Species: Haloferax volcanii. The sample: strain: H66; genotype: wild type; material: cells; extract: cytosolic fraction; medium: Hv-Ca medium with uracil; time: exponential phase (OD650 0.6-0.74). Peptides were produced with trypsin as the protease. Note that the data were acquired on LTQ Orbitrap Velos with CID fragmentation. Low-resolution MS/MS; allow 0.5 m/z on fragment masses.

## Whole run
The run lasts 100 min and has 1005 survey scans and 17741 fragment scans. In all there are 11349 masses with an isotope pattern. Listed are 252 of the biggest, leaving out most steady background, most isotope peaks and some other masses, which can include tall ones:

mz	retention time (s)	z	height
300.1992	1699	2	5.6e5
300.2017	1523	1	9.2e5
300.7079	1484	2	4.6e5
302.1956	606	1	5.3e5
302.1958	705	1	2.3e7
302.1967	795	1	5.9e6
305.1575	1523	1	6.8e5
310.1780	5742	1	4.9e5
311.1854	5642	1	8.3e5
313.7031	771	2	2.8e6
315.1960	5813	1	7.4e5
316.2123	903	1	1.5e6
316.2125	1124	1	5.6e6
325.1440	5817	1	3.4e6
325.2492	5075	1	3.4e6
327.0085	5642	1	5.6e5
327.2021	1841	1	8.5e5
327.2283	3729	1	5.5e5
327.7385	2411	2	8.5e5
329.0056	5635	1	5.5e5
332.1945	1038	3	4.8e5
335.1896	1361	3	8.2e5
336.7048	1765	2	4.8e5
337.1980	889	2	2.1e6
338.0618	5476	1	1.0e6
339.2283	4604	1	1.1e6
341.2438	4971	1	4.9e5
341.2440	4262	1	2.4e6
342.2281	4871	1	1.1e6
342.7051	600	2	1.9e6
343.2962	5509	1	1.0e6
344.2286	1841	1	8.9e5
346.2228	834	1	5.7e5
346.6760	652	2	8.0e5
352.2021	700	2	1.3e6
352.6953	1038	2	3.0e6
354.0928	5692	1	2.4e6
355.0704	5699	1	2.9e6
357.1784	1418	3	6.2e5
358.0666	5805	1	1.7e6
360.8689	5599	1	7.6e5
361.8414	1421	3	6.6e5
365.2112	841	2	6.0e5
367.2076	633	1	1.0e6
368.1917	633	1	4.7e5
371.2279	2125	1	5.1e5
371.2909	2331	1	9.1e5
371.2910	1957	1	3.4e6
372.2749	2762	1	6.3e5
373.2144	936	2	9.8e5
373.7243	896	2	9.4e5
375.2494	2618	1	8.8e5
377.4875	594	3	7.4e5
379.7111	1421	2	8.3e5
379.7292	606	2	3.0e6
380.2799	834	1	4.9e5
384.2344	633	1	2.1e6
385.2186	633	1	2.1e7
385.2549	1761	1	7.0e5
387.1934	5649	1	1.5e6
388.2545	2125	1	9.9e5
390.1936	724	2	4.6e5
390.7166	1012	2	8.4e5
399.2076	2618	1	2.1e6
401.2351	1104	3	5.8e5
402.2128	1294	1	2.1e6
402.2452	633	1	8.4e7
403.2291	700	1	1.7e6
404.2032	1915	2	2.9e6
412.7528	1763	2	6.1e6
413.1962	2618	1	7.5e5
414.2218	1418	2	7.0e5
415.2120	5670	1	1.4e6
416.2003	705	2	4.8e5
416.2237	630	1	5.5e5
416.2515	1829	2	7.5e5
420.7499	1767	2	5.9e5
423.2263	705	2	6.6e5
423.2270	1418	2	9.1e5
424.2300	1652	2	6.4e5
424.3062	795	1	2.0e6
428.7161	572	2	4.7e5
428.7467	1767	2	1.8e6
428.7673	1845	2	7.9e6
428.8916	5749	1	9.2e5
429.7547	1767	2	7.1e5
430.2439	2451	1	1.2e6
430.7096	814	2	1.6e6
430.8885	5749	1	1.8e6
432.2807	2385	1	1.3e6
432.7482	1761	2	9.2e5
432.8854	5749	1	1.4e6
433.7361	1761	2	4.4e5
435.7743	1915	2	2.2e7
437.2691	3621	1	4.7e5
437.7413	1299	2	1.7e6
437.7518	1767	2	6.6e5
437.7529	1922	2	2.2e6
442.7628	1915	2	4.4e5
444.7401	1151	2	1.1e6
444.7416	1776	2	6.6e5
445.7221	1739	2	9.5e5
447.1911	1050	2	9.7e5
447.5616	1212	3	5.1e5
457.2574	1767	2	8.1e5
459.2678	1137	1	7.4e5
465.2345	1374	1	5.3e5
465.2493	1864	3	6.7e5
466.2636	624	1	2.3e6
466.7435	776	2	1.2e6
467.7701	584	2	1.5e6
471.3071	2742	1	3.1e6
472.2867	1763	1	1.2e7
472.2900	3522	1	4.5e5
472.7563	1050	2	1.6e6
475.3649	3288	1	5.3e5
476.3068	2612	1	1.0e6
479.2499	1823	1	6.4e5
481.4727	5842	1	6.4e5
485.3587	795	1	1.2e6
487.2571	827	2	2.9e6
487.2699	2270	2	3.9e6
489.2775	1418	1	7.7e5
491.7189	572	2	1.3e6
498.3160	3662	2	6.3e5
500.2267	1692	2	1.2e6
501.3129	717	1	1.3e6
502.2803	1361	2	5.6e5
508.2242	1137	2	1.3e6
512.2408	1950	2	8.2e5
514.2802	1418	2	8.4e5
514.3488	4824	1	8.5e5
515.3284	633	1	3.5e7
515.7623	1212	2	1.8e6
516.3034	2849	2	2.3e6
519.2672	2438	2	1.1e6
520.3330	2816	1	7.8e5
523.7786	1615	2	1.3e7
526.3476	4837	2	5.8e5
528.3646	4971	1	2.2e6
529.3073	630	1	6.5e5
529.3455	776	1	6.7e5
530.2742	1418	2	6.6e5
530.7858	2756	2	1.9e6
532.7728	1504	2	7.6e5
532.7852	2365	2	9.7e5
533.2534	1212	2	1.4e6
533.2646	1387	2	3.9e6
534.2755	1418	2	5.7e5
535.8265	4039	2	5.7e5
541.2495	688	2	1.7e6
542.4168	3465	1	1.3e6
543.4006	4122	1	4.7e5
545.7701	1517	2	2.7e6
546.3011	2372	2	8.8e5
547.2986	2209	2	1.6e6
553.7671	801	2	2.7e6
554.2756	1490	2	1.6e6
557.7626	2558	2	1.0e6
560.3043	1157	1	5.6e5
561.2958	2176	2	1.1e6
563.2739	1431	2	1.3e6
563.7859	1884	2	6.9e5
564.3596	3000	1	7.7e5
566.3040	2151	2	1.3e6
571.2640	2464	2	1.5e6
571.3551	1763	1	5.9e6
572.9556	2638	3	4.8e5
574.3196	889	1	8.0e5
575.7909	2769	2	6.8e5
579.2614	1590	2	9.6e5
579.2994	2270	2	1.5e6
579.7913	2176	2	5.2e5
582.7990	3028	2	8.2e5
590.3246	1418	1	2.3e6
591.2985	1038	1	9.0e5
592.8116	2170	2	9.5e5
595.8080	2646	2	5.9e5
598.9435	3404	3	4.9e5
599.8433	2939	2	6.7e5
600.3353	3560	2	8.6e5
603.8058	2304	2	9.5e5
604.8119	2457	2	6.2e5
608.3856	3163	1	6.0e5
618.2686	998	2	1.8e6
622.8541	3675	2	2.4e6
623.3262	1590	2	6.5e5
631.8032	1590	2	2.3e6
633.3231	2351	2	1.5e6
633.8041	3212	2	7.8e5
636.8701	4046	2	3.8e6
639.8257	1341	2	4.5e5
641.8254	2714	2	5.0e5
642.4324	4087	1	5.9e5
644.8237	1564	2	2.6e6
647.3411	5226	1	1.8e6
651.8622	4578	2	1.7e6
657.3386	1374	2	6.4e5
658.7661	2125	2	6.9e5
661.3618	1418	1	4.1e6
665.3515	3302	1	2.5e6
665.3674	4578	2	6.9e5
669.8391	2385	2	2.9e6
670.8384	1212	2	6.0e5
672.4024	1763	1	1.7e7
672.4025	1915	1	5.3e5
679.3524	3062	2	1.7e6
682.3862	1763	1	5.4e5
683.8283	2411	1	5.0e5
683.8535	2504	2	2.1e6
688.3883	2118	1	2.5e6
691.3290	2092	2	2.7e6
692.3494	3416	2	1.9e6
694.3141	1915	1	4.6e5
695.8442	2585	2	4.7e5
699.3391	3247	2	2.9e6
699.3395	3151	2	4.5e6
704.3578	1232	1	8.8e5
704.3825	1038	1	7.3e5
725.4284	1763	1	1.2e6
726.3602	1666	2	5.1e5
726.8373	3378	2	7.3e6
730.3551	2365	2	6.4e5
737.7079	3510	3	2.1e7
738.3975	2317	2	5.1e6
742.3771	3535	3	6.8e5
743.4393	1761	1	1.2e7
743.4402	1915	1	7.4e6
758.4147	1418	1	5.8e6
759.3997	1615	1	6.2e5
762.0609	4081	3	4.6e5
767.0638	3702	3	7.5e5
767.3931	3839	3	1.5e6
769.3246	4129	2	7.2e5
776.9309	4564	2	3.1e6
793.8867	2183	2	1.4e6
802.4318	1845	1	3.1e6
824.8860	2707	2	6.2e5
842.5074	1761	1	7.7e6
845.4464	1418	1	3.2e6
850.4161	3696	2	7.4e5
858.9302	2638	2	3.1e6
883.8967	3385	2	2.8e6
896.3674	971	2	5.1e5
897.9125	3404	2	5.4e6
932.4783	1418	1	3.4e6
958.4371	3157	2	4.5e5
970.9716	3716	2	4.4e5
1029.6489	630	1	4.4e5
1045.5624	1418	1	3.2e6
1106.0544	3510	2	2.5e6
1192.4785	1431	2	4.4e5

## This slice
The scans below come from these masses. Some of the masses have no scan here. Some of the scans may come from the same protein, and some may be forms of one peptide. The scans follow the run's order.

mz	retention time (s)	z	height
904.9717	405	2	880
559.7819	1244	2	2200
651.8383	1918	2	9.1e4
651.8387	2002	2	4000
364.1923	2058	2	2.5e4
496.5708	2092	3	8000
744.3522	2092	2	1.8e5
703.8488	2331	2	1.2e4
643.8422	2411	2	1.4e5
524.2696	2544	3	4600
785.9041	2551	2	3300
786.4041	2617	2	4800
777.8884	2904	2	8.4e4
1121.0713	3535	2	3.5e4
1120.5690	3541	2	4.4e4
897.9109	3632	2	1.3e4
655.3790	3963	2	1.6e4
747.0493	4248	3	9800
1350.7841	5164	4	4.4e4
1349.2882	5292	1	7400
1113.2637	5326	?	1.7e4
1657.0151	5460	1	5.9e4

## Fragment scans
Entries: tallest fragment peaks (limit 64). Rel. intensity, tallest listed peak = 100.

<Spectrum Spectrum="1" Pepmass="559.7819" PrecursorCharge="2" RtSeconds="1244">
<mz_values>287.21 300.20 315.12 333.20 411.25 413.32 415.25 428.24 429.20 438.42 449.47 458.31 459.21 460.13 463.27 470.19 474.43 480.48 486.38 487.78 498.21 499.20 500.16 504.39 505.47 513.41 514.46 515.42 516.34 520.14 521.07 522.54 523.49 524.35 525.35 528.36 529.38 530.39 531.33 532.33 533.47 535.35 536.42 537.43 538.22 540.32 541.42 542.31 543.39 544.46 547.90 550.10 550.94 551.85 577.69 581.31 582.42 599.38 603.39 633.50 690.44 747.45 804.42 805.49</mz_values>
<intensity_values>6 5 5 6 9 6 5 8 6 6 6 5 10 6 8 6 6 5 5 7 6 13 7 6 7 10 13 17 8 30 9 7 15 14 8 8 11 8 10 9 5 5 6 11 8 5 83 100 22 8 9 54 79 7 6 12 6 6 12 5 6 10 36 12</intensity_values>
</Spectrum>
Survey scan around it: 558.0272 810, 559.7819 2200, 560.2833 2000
Fragment ions: no ion series assigned
Candidate sequences: unknown

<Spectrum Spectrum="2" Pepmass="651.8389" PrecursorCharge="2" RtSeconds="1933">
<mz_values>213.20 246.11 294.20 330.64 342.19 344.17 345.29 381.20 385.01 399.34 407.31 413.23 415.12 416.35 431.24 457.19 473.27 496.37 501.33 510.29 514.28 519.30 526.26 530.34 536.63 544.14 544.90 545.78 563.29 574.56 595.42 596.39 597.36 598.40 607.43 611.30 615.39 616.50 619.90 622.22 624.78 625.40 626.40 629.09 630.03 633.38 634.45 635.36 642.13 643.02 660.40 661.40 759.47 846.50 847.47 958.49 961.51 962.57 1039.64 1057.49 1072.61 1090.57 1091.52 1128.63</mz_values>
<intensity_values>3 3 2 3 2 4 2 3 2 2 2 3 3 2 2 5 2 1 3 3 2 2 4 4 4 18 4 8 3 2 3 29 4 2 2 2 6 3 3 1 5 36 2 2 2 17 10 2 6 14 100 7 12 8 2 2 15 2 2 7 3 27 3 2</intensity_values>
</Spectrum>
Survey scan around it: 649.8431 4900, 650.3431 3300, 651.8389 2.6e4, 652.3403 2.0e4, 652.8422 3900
Fragment ions: 246.11 (y2), 563.29 (y5), 660.40 (y6), 759.47 (y7), 846.50 (y8), 961.51 (y9), 1090.57 (y10), 545.78 (y10++), 595.42 (y11++), 213.20 (b2), 342.19 (b3), 457.19 (b4), 544.14 (b5), 958.49 (b9), 1057.49 (b10), 1128.63 (b11), 399.34 (y4-NH3), 1072.61 (y10-H2O), 526.26 (b5-H2O), 625.40 (b6-H2O), 1039.64 (b10-H2O), 615.39 (a6), 643.02 (precursor-H2O++), 626.40 (b6-H2O 13C), 661.40 (y6 13C), 847.47 (y8 13C), 962.57 (y9 13C), 1091.52 (y10 13C)
Candidate sequences:
- IVEDSVPM(ox)AVAR	0.99
Protein: Uncharacterized protein (JK351_12810, A0A8T5D127)

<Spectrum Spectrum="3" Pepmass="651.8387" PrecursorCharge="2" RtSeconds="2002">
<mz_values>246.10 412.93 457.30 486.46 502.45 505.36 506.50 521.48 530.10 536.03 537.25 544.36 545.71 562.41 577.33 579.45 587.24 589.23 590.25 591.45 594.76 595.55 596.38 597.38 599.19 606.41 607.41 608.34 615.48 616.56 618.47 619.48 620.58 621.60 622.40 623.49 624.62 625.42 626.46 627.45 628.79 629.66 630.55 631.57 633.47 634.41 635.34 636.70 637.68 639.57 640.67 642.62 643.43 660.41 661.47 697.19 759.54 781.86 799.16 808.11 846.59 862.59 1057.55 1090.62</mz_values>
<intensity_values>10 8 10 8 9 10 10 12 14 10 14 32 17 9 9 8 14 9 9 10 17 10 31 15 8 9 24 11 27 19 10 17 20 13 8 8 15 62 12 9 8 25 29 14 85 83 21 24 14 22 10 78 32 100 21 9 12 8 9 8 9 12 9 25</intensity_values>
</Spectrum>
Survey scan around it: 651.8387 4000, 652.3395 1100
The same precursor as scan 2. Shared peaks include that scan's b4, b5, b10, y2, y6, y7, y8 and y10.
Fragment ions: 246.10 (y2), 660.41 (y6), 759.54 (y7), 846.59 (y8), 1090.62 (y10), 457.30 (b4), 544.36 (b5), 1057.55 (b10), 625.42 (b6-H2O), 642.62 (precursor-H2O++), 626.46 (b6-H2O 13C), 661.47 (y6 13C)
Candidate sequences:
- IVEDSVPM(ox)AVAR	0.99
Protein: Uncharacterized protein (JK351_12810, A0A8T5D127)

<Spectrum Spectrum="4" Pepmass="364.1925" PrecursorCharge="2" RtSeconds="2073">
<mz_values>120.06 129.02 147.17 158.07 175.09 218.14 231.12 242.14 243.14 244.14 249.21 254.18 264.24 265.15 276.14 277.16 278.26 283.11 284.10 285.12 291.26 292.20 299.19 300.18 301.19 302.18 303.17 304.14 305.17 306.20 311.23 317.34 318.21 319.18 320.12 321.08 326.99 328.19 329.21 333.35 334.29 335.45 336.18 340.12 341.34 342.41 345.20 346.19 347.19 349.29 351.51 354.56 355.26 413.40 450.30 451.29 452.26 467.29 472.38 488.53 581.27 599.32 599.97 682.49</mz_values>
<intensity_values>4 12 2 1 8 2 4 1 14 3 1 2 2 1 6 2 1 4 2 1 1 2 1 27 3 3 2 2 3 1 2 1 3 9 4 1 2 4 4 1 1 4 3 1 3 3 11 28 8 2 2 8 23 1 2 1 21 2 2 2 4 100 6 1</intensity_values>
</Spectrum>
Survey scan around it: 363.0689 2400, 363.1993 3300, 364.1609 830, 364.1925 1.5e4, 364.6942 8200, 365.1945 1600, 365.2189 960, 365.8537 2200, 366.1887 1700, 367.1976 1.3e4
Fragment ions: 452.26 (y4), 599.32 (y5), 300.18 (y5++), 129.02 (b2), 276.14 (b3), 345.20 (b4-H2O), 346.19 (b4-NH3), 355.26 (precursor-H2O++), 120.06 (F immonium)
Candidate sequences:
- GAFSFAK	0.99
Protein: Uncharacterized protein (JK351_12810, A0A8T5D127)

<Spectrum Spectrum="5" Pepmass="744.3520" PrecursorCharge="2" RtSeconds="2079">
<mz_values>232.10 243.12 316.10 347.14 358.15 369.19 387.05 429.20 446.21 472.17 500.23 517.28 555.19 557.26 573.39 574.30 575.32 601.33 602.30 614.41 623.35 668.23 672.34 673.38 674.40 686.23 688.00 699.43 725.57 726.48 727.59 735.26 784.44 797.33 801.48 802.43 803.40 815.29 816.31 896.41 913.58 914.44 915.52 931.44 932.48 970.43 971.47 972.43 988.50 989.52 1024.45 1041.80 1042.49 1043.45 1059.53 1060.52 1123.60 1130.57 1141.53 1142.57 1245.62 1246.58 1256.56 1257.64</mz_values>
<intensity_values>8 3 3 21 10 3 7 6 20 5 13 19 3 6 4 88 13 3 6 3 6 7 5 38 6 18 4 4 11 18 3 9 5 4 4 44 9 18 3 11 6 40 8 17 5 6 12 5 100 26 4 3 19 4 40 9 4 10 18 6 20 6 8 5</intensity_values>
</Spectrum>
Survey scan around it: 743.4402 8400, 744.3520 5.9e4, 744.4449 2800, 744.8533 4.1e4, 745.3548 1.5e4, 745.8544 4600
Fragment ions: 232.10 (y2), 347.14 (y3), 446.21 (y4), 517.28 (y5), 574.30 (y6), 673.38 (y7), 802.43 (y8), 931.44 (y9), 988.50 (y10), 1059.53 (y11), 1130.57 (y12), 1245.62 (y13), 623.35 (y13++), 688.00 (y14++), 243.12 (b2), 358.15 (b3), 500.23 (b5), 686.23 (b7), 815.29 (b8), 914.44 (b9), 971.47 (b10), 1042.49 (b11), 1141.53 (b12), 1256.56 (b13), 784.44 (y8-H2O), 913.58 (y9-H2O), 970.43 (y10-H2O), 668.23 (b7-H2O), 797.33 (b8-H2O), 896.41 (b9-H2O), 1024.45 (b11-H2O), 1123.60 (b12-H2O), 472.17 (a5), 735.26 (precursor-H2O++), 575.32 (y6 13C), 674.40 (y7 13C), 803.40 (y8 13C), 816.31 (b8 13C), 915.52 (b9 13C), 932.48 (y9 13C), 972.43 (b10 13C), 989.52 (y10 13C), 1043.45 (b11 13C), 1060.52 (y11 13C), 1142.57 (b12 13C), 1246.58 (y13 13C), 1257.64 (b13 13C)
Candidate sequences:
- IEDAAGEEVGAVDGR	0.99
Protein: Uncharacterized protein (JK351_12810, A0A8T5D127)

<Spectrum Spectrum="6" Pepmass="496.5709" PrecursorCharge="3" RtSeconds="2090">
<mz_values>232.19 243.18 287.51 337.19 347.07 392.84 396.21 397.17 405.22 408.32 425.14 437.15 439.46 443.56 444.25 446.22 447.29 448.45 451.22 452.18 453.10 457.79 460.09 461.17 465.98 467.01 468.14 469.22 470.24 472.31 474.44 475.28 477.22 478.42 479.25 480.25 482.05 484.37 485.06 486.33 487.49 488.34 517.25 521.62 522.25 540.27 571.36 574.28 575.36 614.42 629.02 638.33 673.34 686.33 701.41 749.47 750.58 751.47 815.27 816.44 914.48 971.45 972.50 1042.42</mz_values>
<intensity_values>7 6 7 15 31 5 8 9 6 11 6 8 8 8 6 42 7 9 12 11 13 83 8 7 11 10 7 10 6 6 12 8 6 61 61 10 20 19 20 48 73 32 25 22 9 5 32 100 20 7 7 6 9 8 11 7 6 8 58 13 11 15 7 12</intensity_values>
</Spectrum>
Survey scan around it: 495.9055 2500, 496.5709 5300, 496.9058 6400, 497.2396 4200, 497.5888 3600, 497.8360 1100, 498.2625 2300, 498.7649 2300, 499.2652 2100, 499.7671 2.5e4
Same neutral mass as scan 5, in a different charge state and at about the same time. Recurring here: scan 5's b10, b11, y2, y3, y4, y5, y6 and y7.
Fragment ions: 232.19 (y2), 347.07 (y3), 446.22 (y4), 517.25 (y5), 574.28 (y6), 673.34 (y7), 337.19 (y7++), 243.18 (b2), 686.33 (b7), 815.27 (b8), 408.32 (b8++), 914.48 (b9), 457.79 (b9++), 971.45 (b10), 486.33 (b10++), 1042.42 (b11), 571.36 (b12++), 629.02 (b13++), 392.84 (y8-H2O++), 614.42 (y13-H2O++), 477.22 (b10-H2O++), 447.29 (y4 13C), 575.36 (y6 13C), 816.44 (b8 13C), 972.50 (b10 13C)
Candidate sequences:
- IEDAAGEEVGAVDGR	0.99
Protein: Uncharacterized protein (JK351_12810, A0A8T5D127)

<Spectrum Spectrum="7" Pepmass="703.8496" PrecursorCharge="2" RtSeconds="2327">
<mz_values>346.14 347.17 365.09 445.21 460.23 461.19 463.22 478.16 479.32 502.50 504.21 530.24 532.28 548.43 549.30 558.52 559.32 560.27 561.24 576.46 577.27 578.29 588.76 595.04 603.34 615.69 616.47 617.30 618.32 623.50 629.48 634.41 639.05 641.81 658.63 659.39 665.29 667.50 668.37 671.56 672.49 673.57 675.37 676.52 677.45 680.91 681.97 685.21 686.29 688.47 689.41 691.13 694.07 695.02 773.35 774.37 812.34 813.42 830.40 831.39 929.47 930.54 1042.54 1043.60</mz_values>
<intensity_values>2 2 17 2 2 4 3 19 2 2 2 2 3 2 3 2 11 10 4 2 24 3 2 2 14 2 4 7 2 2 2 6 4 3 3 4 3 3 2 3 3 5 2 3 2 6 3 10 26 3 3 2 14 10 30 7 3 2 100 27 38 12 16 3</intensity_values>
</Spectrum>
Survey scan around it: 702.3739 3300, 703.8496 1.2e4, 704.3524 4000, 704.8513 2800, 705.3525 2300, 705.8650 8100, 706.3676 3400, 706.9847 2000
Fragment ions: 504.21 (y4), 561.24 (y5), 773.35 (y7), 830.40 (y8), 929.47 (y9), 1042.54 (y10), 603.34 (y11++), 365.09 (b3), 478.16 (b4), 577.27 (b5), 634.41 (b6), 812.34 (y8-H2O), 460.23 (b4-H2O), 461.19 (b4-NH3), 559.32 (b5-H2O), 617.30 (b6-NH3), 549.30 (a5), 479.32 (b4 13C), 578.29 (b5 13C), 618.32 (b6-NH3 13C), 774.37 (y7 13C), 831.39 (y8 13C), 930.54 (y9 13C), 1043.60 (y10 13C)
Candidate sequences:
- NSYLVGPDGTVER	0.99
Protein: thioredoxin-dependent peroxiredoxin (bcp, A0A8T5BXY1)

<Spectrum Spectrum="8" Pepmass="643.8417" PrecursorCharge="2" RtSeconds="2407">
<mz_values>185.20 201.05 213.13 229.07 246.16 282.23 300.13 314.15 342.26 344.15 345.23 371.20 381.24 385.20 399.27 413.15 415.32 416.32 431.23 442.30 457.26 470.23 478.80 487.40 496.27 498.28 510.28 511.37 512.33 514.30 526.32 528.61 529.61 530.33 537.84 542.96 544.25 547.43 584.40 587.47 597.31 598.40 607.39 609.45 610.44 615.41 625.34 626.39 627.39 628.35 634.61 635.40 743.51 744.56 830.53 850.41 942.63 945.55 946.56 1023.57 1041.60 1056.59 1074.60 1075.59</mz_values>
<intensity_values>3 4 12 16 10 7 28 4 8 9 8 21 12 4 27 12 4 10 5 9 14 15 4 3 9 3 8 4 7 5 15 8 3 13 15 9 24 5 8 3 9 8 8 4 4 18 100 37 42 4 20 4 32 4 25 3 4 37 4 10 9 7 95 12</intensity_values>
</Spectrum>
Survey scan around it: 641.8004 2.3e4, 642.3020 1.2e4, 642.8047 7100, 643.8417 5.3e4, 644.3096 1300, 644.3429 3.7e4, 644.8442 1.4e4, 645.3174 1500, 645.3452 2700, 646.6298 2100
Relative to scan 3, this peptide measures about 15.99 Da lighter. Recurring here: scan 3's b4, b5 and y2. Shifted by that mass: that scan's b10 to 1041.60, y7 to 743.51, y8 to 830.53, y10 to 1074.60.
Fragment ions: 246.16 (y2), 416.32 (y4), 547.43 (y5), 743.51 (y7), 830.53 (y8), 945.55 (y9), 1074.60 (y10), 537.84 (y10++), 587.47 (y11++), 213.13 (b2), 342.26 (b3), 457.26 (b4), 544.25 (b5), 942.63 (b9), 1041.60 (b10), 399.27 (y4-NH3), 530.33 (y5-NH3), 627.39 (y6-NH3), 1056.59 (y10-H2O), 526.32 (b5-H2O), 625.34 (b6-H2O), 1023.57 (b10-H2O), 185.20 (a2), 615.41 (a6), 626.39 (b6-H2O 13C), 628.35 (y6-NH3 13C), 744.56 (y7 13C), 946.56 (y9 13C), 1075.59 (y10 13C)
Candidate sequences:
- IVEDSVPMAVAR	0.99
Protein: Uncharacterized protein (JK351_12810, A0A8T5D127)

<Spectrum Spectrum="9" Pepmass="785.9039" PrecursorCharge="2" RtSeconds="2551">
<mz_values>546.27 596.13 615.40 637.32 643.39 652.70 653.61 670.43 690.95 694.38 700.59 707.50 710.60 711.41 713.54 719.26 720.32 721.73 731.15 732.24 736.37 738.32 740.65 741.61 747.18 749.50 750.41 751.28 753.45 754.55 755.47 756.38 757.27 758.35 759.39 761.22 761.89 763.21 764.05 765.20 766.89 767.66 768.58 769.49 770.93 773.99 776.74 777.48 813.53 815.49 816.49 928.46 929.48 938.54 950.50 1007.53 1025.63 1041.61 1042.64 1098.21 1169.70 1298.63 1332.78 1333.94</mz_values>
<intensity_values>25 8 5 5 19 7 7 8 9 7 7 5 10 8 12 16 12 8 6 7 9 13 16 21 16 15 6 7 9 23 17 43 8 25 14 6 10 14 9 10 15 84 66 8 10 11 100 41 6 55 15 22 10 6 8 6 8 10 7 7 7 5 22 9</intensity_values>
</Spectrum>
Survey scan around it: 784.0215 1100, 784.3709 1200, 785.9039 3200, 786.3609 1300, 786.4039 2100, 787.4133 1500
Fragment ions: 546.27 (y6), 758.35 (y8), 815.49 (y9), 928.46 (y10), 1041.61 (y11), 1169.70 (y12), 1332.78 (y13), 643.39 (b5), 756.38 (b6), 813.53 (b7), 1025.63 (b9), 670.43 (b13++), 738.32 (b6-H2O), 1007.53 (b9-H2O), 615.40 (a5), 776.74 (precursor-H2O++), 757.27 (b6 13C), 759.39 (y8 13C), 816.49 (y9 13C), 929.48 (y10 13C), 1042.64 (y11 13C), 1333.94 (y13 13C)
Candidate sequences:
- HTYQLLGPDGSVAGR	0.99
Protein: Uncharacterized protein (JK351_12810, A0A8T5D127)

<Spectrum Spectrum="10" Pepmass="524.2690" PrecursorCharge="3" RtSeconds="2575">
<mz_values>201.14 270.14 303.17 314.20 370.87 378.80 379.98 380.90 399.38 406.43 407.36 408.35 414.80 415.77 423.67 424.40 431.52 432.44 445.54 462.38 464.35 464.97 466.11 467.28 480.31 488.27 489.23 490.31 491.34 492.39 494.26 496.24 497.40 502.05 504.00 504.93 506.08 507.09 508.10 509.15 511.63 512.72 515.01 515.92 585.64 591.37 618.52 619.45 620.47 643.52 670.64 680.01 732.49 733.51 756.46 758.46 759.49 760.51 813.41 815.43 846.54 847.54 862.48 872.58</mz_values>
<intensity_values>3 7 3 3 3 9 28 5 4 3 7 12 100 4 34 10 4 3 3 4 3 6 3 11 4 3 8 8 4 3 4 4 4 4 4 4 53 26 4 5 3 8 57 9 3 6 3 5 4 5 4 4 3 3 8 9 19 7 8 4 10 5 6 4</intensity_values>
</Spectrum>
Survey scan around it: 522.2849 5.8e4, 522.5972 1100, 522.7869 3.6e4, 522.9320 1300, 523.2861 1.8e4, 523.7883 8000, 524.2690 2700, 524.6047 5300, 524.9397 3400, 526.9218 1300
The same neutral mass as scan 9, in a different charge state and at about the same time. The peaks in common include that scan's b6, b7, y8 and y9.
Fragment ions: 303.17 (y3), 489.23 (y5), 758.46 (y8), 379.98 (y8++), 815.43 (y9), 408.35 (y9++), 756.46 (b6), 378.80 (b6++), 813.41 (b7)
Candidate sequences:
- HTYQLLGPDGSVAGR	0.98
Protein: Uncharacterized protein (JK351_12810, A0A8T5D127)

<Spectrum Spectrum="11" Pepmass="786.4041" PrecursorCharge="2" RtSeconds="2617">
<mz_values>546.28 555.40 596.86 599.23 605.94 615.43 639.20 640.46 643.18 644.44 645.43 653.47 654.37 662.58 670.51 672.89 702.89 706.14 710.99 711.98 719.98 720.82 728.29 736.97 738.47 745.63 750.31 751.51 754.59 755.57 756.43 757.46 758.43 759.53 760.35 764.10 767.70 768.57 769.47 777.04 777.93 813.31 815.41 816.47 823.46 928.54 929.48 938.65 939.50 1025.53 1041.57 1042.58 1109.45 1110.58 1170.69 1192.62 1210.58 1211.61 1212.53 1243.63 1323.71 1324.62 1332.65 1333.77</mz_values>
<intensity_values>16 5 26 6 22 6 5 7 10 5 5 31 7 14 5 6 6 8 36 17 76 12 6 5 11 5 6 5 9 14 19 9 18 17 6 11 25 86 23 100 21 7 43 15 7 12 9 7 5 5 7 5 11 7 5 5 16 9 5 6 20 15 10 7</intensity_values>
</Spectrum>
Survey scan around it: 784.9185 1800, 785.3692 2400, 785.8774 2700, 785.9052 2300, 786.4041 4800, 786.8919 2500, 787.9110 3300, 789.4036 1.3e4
Fragment ions: 546.28 (y6), 758.43 (y8), 815.41 (y9), 928.54 (y10), 1041.57 (y11), 1332.65 (y13), 756.43 (b6), 813.31 (b7), 1025.53 (b9), 738.47 (b6-H2O), 615.43 (a5), 777.04 (precursor-H2O++), 757.46 (b6 13C), 816.47 (y9 13C), 1042.58 (y11 13C), 1333.77 (y13 13C)
Candidate sequences:
- HTYQLLGPDGSVAGR with an M+1 precursor	0.99
Protein: Uncharacterized protein (JK351_12810, A0A8T5D127)

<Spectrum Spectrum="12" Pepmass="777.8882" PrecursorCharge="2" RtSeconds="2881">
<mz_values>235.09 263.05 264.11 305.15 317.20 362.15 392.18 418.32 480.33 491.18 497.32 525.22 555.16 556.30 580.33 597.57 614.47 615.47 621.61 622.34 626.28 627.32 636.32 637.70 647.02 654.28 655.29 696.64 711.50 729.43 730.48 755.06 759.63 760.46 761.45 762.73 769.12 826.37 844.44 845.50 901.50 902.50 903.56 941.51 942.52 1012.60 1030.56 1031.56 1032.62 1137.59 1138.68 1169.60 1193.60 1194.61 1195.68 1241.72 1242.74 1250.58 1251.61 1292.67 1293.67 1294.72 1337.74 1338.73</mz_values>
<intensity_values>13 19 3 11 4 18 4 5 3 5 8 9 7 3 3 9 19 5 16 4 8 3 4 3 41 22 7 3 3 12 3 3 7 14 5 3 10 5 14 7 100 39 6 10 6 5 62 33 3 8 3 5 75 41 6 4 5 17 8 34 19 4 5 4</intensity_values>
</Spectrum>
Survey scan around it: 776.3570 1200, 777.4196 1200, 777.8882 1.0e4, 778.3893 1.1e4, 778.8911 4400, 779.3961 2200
Fragment ions: 305.15 (y3), 418.32 (y4), 614.47 (y6), 729.43 (y7), 844.44 (y8), 901.50 (y9), 1030.56 (y10), 1193.60 (y11), 597.57 (y11++), 1292.67 (y12), 647.02 (y12++), 263.05 (b2), 362.15 (b3), 525.22 (b4), 654.28 (b5), 826.37 (b7), 941.51 (b8), 1137.59 (b10), 1250.58 (b11), 1337.74 (b12), 1012.60 (y10-H2O), 636.32 (b5-H2O), 235.09 (a2), 497.32 (a4), 626.28 (a5), 769.12 (precursor-H2O++), 615.47 (y6 13C), 655.29 (b5 13C), 730.48 (y7 13C), 845.50 (y8 13C), 902.50 (y9 13C), 942.52 (b8 13C), 1031.56 (y10 13C), 1138.68 (b10 13C), 1194.61 (y11 13C), 1251.61 (b11 13C), 1293.67 (y12 13C), 1338.73 (b12 13C)
Candidate sequences:
- YVVYEGDDPVLSAK	0.99
Protein: Uncharacterized protein (JK351_12810, A0A8T5D127)

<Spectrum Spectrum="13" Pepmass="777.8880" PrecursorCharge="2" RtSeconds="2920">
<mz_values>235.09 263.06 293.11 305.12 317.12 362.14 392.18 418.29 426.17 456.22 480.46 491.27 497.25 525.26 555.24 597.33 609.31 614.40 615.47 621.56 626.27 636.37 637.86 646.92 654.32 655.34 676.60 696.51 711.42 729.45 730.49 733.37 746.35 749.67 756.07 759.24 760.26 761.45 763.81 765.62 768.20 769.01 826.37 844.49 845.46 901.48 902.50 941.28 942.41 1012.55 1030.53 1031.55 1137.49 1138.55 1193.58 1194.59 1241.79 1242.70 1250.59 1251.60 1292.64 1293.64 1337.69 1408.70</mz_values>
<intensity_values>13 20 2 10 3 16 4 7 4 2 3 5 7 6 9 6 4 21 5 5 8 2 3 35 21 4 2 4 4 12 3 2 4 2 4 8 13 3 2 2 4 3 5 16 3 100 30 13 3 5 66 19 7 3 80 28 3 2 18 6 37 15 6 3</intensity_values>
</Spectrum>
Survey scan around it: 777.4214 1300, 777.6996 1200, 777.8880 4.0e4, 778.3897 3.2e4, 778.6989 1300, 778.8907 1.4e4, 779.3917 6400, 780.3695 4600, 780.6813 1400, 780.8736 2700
Same precursor as scan 12. Recurring here: that scan's y6, y7, y8, y9, y10, y11, y12 and y12++.
Fragment ions: 305.12 (y3), 418.29 (y4), 614.40 (y6), 729.45 (y7), 844.49 (y8), 901.48 (y9), 1030.53 (y10), 1193.58 (y11), 1292.64 (y12), 646.92 (y12++), 696.51 (y13++), 263.06 (b2), 362.14 (b3), 525.26 (b4), 654.32 (b5), 826.37 (b7), 941.28 (b8), 1137.49 (b10), 1250.59 (b11), 1337.69 (b12), 1408.70 (b13), 1012.55 (y10-H2O), 636.37 (b5-H2O), 235.09 (a2), 497.25 (a4), 626.27 (a5), 615.47 (y6 13C), 655.34 (b5 13C), 730.49 (y7 13C), 845.46 (y8 13C), 902.50 (y9 13C), 942.41 (b8 13C), 1031.55 (y10 13C), 1138.55 (b10 13C), 1194.59 (y11 13C), 1251.60 (b11 13C), 1293.64 (y12 13C)
Candidate sequences:
- YVVYEGDDPVLSAK	0.99
Protein: Uncharacterized protein (JK351_12810, A0A8T5D127)

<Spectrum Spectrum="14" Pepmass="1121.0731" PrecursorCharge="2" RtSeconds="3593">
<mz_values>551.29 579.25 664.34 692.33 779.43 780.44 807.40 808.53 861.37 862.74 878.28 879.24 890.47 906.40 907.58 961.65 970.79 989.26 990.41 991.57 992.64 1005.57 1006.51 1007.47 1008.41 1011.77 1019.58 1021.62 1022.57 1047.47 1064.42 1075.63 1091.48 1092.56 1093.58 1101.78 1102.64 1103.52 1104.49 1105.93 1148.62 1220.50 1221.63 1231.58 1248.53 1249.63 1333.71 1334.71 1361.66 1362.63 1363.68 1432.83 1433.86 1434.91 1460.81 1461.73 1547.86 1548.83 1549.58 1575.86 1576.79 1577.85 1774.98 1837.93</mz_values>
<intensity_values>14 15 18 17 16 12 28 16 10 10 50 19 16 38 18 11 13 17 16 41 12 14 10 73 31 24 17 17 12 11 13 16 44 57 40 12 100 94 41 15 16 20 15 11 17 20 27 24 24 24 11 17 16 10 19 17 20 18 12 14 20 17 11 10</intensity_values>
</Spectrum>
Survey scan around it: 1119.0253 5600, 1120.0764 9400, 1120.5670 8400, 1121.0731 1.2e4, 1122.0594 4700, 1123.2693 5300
Fragment ions: 1460.81 (b17-H2O), 1091.48 (y10 or b12), 1148.62 (y11 or b13), 1231.58 (b14-H2O or y12-H2O), 1249.63 (y12 or b14), 1461.73 (b17-H2O 13C)
Candidate sequences:
- SYSVVVIGGGATGTGTARDLAMR with an M+2 precursor	0.50
Protein: Anaerobic glycerol-3-phosphate dehydrogenase subunit A2 (gpdA2, D4GQU6), if the peptide is right

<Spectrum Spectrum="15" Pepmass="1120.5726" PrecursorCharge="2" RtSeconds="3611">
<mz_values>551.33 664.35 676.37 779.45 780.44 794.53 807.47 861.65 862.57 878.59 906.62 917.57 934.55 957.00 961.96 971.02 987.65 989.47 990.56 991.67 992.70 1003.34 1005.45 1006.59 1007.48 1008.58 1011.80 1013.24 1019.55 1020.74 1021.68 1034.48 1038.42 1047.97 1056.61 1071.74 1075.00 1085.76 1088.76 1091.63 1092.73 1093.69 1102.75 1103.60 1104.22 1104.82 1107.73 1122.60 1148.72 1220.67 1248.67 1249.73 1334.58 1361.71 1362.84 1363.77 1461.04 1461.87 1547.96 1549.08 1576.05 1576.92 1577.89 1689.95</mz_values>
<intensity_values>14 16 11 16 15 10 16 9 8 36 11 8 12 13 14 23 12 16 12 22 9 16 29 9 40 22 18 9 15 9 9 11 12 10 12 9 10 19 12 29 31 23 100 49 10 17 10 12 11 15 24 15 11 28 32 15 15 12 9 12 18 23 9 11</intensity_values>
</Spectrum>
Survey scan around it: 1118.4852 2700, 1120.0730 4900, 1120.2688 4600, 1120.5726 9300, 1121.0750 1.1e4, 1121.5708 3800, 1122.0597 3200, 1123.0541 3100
Fragment ions: 934.55 (y8), 991.67 (y9), 1092.73 (y10), 1091.63 (b12), 1148.72 (b13), 917.57 (y8-NH3), 992.70 (y9 13C), 1093.69 (y10 13C)
Candidate sequences:
- SYSVVVIGGGATGTGTAR(cit)DLAMR	0.30
Protein: Anaerobic glycerol-3-phosphate dehydrogenase subunit A2 (gpdA2, D4GQU6), if the peptide is right

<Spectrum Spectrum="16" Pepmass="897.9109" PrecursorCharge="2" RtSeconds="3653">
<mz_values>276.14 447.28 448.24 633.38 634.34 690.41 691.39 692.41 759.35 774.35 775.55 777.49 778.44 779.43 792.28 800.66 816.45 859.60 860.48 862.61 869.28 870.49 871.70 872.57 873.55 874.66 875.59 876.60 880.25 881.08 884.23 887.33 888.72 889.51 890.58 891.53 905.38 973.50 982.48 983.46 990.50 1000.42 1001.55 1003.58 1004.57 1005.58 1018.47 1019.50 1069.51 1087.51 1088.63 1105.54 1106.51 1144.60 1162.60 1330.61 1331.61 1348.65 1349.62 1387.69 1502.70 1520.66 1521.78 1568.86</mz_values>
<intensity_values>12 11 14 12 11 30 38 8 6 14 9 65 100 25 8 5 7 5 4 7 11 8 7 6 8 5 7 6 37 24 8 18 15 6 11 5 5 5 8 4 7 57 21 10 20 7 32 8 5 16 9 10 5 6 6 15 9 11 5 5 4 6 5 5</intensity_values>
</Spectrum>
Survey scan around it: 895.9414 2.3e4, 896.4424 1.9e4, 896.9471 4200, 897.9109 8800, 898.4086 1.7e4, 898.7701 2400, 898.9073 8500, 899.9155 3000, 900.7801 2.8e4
Fragment ions: no ion series assigned
Candidate sequences: no peptide assigned

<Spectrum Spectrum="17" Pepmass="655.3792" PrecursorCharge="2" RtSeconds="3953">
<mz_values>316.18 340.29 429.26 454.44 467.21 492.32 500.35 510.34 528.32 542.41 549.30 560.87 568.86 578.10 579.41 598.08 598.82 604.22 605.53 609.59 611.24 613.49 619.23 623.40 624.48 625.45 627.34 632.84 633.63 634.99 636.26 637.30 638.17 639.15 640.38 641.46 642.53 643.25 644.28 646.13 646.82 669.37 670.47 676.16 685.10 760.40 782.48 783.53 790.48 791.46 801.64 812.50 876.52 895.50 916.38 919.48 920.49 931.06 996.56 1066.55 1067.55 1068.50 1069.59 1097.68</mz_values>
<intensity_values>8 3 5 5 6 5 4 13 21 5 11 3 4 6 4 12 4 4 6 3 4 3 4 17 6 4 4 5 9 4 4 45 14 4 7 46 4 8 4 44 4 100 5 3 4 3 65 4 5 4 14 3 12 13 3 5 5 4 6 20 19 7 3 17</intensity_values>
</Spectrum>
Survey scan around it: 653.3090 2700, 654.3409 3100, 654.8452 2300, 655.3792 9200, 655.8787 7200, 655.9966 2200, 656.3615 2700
Fragment ions: 669.37 (y5), 782.48 (y6), 895.50 (y7), 996.56 (y8), 1097.68 (y9), 549.30 (y9++), 598.82 (y10++), 528.32 (b5), 641.46 (b6), 510.34 (b5-H2O), 623.40 (b6-H2O), 500.35 (a5), 613.49 (a6), 646.13 (precursor-H2O++), 624.48 (b6-H2O 13C), 642.53 (b6 13C), 670.47 (y5 13C), 783.53 (y6 13C)
Candidate sequences:
- LVTTLIPFSYR	0.99
Protein: Uncharacterized protein (JK351_12810, A0A8T5D127)

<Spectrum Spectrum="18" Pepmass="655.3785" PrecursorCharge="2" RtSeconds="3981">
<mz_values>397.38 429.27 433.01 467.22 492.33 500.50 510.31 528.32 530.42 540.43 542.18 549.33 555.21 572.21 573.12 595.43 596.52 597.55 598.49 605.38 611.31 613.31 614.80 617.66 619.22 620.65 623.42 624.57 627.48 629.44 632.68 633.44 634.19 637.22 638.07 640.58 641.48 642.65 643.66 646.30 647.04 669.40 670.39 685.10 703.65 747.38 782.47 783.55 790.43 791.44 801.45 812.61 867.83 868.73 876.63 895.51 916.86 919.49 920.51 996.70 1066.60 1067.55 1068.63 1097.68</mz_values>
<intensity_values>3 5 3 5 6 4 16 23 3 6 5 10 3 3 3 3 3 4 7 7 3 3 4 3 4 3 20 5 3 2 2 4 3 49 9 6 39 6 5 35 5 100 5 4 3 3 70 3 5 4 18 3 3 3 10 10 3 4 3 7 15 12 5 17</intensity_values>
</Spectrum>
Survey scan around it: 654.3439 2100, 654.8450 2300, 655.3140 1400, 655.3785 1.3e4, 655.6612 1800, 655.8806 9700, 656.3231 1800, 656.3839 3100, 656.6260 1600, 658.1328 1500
The same precursor as scan 17 and at about the same time. The peaks in common include scan 17's b5, b6, y5, y6, y7, y8, y9 and y9++.
Fragment ions: 669.40 (y5), 782.47 (y6), 895.51 (y7), 996.70 (y8), 1097.68 (y9), 549.33 (y9++), 528.32 (b5), 641.48 (b6), 397.38 (b4-H2O), 510.31 (b5-H2O), 623.42 (b6-H2O), 646.30 (precursor-H2O++), 624.57 (b6-H2O 13C), 642.65 (b6 13C), 670.39 (y5 13C), 783.55 (y6 13C)
Candidate sequences:
- LVTTLIPFSYR	0.99
Protein: Uncharacterized protein (JK351_12810, A0A8T5D127)

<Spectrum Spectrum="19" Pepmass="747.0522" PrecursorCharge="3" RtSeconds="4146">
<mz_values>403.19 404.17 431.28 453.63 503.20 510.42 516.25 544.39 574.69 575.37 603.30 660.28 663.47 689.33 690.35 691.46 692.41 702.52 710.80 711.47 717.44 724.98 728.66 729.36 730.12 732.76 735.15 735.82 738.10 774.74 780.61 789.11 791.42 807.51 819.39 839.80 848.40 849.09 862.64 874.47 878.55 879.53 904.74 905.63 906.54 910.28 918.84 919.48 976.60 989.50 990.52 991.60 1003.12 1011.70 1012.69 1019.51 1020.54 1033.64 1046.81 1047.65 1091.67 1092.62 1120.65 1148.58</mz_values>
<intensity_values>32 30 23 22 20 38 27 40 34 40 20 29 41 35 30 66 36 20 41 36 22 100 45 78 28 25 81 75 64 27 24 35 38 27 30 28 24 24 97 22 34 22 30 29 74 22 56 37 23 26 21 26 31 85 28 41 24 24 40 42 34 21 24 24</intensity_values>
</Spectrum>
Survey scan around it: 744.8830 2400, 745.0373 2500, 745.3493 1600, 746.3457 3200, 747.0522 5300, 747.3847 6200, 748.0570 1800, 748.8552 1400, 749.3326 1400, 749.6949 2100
Fragment ions: 689.33 (y14++), 862.64 (b9), 919.48 (b10), 574.69 (y11++ or b13++), 1091.67 (y10 or b12), 1148.58 (y11 or b13)
Candidate sequences:
- SYSVVVIGGGATGTGTARDLAMR	0.90
Protein: Anaerobic glycerol-3-phosphate dehydrogenase subunit A2 (gpdA2, D4GQU6)

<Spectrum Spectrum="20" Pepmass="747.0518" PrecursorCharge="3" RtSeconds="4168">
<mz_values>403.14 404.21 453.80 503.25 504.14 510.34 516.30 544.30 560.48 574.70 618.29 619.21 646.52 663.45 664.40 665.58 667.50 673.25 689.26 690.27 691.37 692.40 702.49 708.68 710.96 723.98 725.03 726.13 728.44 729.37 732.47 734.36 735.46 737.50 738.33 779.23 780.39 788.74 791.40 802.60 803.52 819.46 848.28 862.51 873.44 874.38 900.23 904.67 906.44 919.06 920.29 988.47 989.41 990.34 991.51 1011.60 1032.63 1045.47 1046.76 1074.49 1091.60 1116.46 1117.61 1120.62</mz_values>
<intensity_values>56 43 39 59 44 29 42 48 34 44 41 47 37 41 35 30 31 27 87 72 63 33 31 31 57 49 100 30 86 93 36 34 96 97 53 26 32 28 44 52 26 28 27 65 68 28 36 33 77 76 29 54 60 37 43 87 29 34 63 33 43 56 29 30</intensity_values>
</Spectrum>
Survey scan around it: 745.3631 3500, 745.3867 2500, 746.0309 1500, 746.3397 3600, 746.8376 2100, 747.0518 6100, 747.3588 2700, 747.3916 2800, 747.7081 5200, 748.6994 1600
Fragment ions: 689.26 (y14++), 862.51 (b9), 574.70 (y11++ or b13++), 1091.60 (y10 or b12)
Candidate sequences:
- SYSVVVIGGGATGTGTARDLAMR	0.75
Protein: Anaerobic glycerol-3-phosphate dehydrogenase subunit A2 (gpdA2, D4GQU6), if the peptide is right

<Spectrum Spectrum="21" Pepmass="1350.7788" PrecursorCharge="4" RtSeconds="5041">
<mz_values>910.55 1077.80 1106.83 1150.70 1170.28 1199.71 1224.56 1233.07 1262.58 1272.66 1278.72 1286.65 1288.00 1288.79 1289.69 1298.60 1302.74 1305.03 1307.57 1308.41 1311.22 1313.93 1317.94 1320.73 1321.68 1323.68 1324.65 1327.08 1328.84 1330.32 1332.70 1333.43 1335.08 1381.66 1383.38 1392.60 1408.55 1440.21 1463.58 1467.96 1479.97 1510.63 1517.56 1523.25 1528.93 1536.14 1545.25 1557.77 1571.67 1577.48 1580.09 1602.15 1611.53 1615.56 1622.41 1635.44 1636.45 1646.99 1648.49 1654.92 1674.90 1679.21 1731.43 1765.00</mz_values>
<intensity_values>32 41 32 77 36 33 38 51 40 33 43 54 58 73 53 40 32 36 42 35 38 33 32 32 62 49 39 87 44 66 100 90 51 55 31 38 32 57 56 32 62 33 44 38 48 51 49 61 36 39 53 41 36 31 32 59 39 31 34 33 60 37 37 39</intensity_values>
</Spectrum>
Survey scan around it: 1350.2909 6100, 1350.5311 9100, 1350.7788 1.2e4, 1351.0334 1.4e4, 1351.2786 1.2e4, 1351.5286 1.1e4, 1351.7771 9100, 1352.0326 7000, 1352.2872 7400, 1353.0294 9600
Fragment ions: no ion series assigned
Candidate sequences: no reliable match

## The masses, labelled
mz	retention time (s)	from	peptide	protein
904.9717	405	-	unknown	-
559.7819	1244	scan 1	unknown	-
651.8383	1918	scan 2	IVEDSVPM(ox)AVAR	Uncharacterized protein (A0A8T5D127)
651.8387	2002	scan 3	IVEDSVPM(ox)AVAR	Uncharacterized protein (A0A8T5D127)
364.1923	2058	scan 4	GAFSFAK	Uncharacterized protein (A0A8T5D127)
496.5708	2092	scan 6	IEDAAGEEVGAVDGR	Uncharacterized protein (A0A8T5D127)
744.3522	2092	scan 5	IEDAAGEEVGAVDGR	Uncharacterized protein (A0A8T5D127)
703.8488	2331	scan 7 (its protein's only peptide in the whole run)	NSYLVGPDGTVER	bcp (rests on one peptide)
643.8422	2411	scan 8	IVEDSVPMAVAR	Uncharacterized protein (A0A8T5D127)
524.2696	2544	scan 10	HTYQLLGPDGSVAGR	Uncharacterized protein (A0A8T5D127)
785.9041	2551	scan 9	HTYQLLGPDGSVAGR	Uncharacterized protein (A0A8T5D127)
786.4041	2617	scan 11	HTYQLLGPDGSVAGR with an M+1 precursor	Uncharacterized protein (A0A8T5D127)
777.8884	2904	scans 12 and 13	YVVYEGDDPVLSAK	Uncharacterized protein (A0A8T5D127)
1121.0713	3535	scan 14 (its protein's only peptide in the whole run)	SYSVVVIGGGATGTGTARDLAMR with an M+2 precursor (uncertain)	gpdA2, if the peptide is right (rests on one peptide)
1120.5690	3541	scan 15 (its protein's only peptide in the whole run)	SYSVVVIGGGATGTGTAR(cit)DLAMR (only a guess)	gpdA2, if the peptide is right (rests on one peptide)
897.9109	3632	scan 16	unknown	-
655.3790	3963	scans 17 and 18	LVTTLIPFSYR	Uncharacterized protein (A0A8T5D127)
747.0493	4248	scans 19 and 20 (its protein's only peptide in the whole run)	SYSVVVIGGGATGTGTARDLAMR	gpdA2 (rests on one peptide)
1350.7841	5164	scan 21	unknown	-
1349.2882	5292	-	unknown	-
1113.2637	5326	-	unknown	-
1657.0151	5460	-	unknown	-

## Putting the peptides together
- Scans 2, 3, 4, 5, 6, 8, 9, 10, 11, 12, 13, 17 and 18: 6 peptides of Uncharacterized protein (JK351_12810, A0A8T5D127). These scans cover residues 19-32, 85-118 and 120-145 of its 179 residues.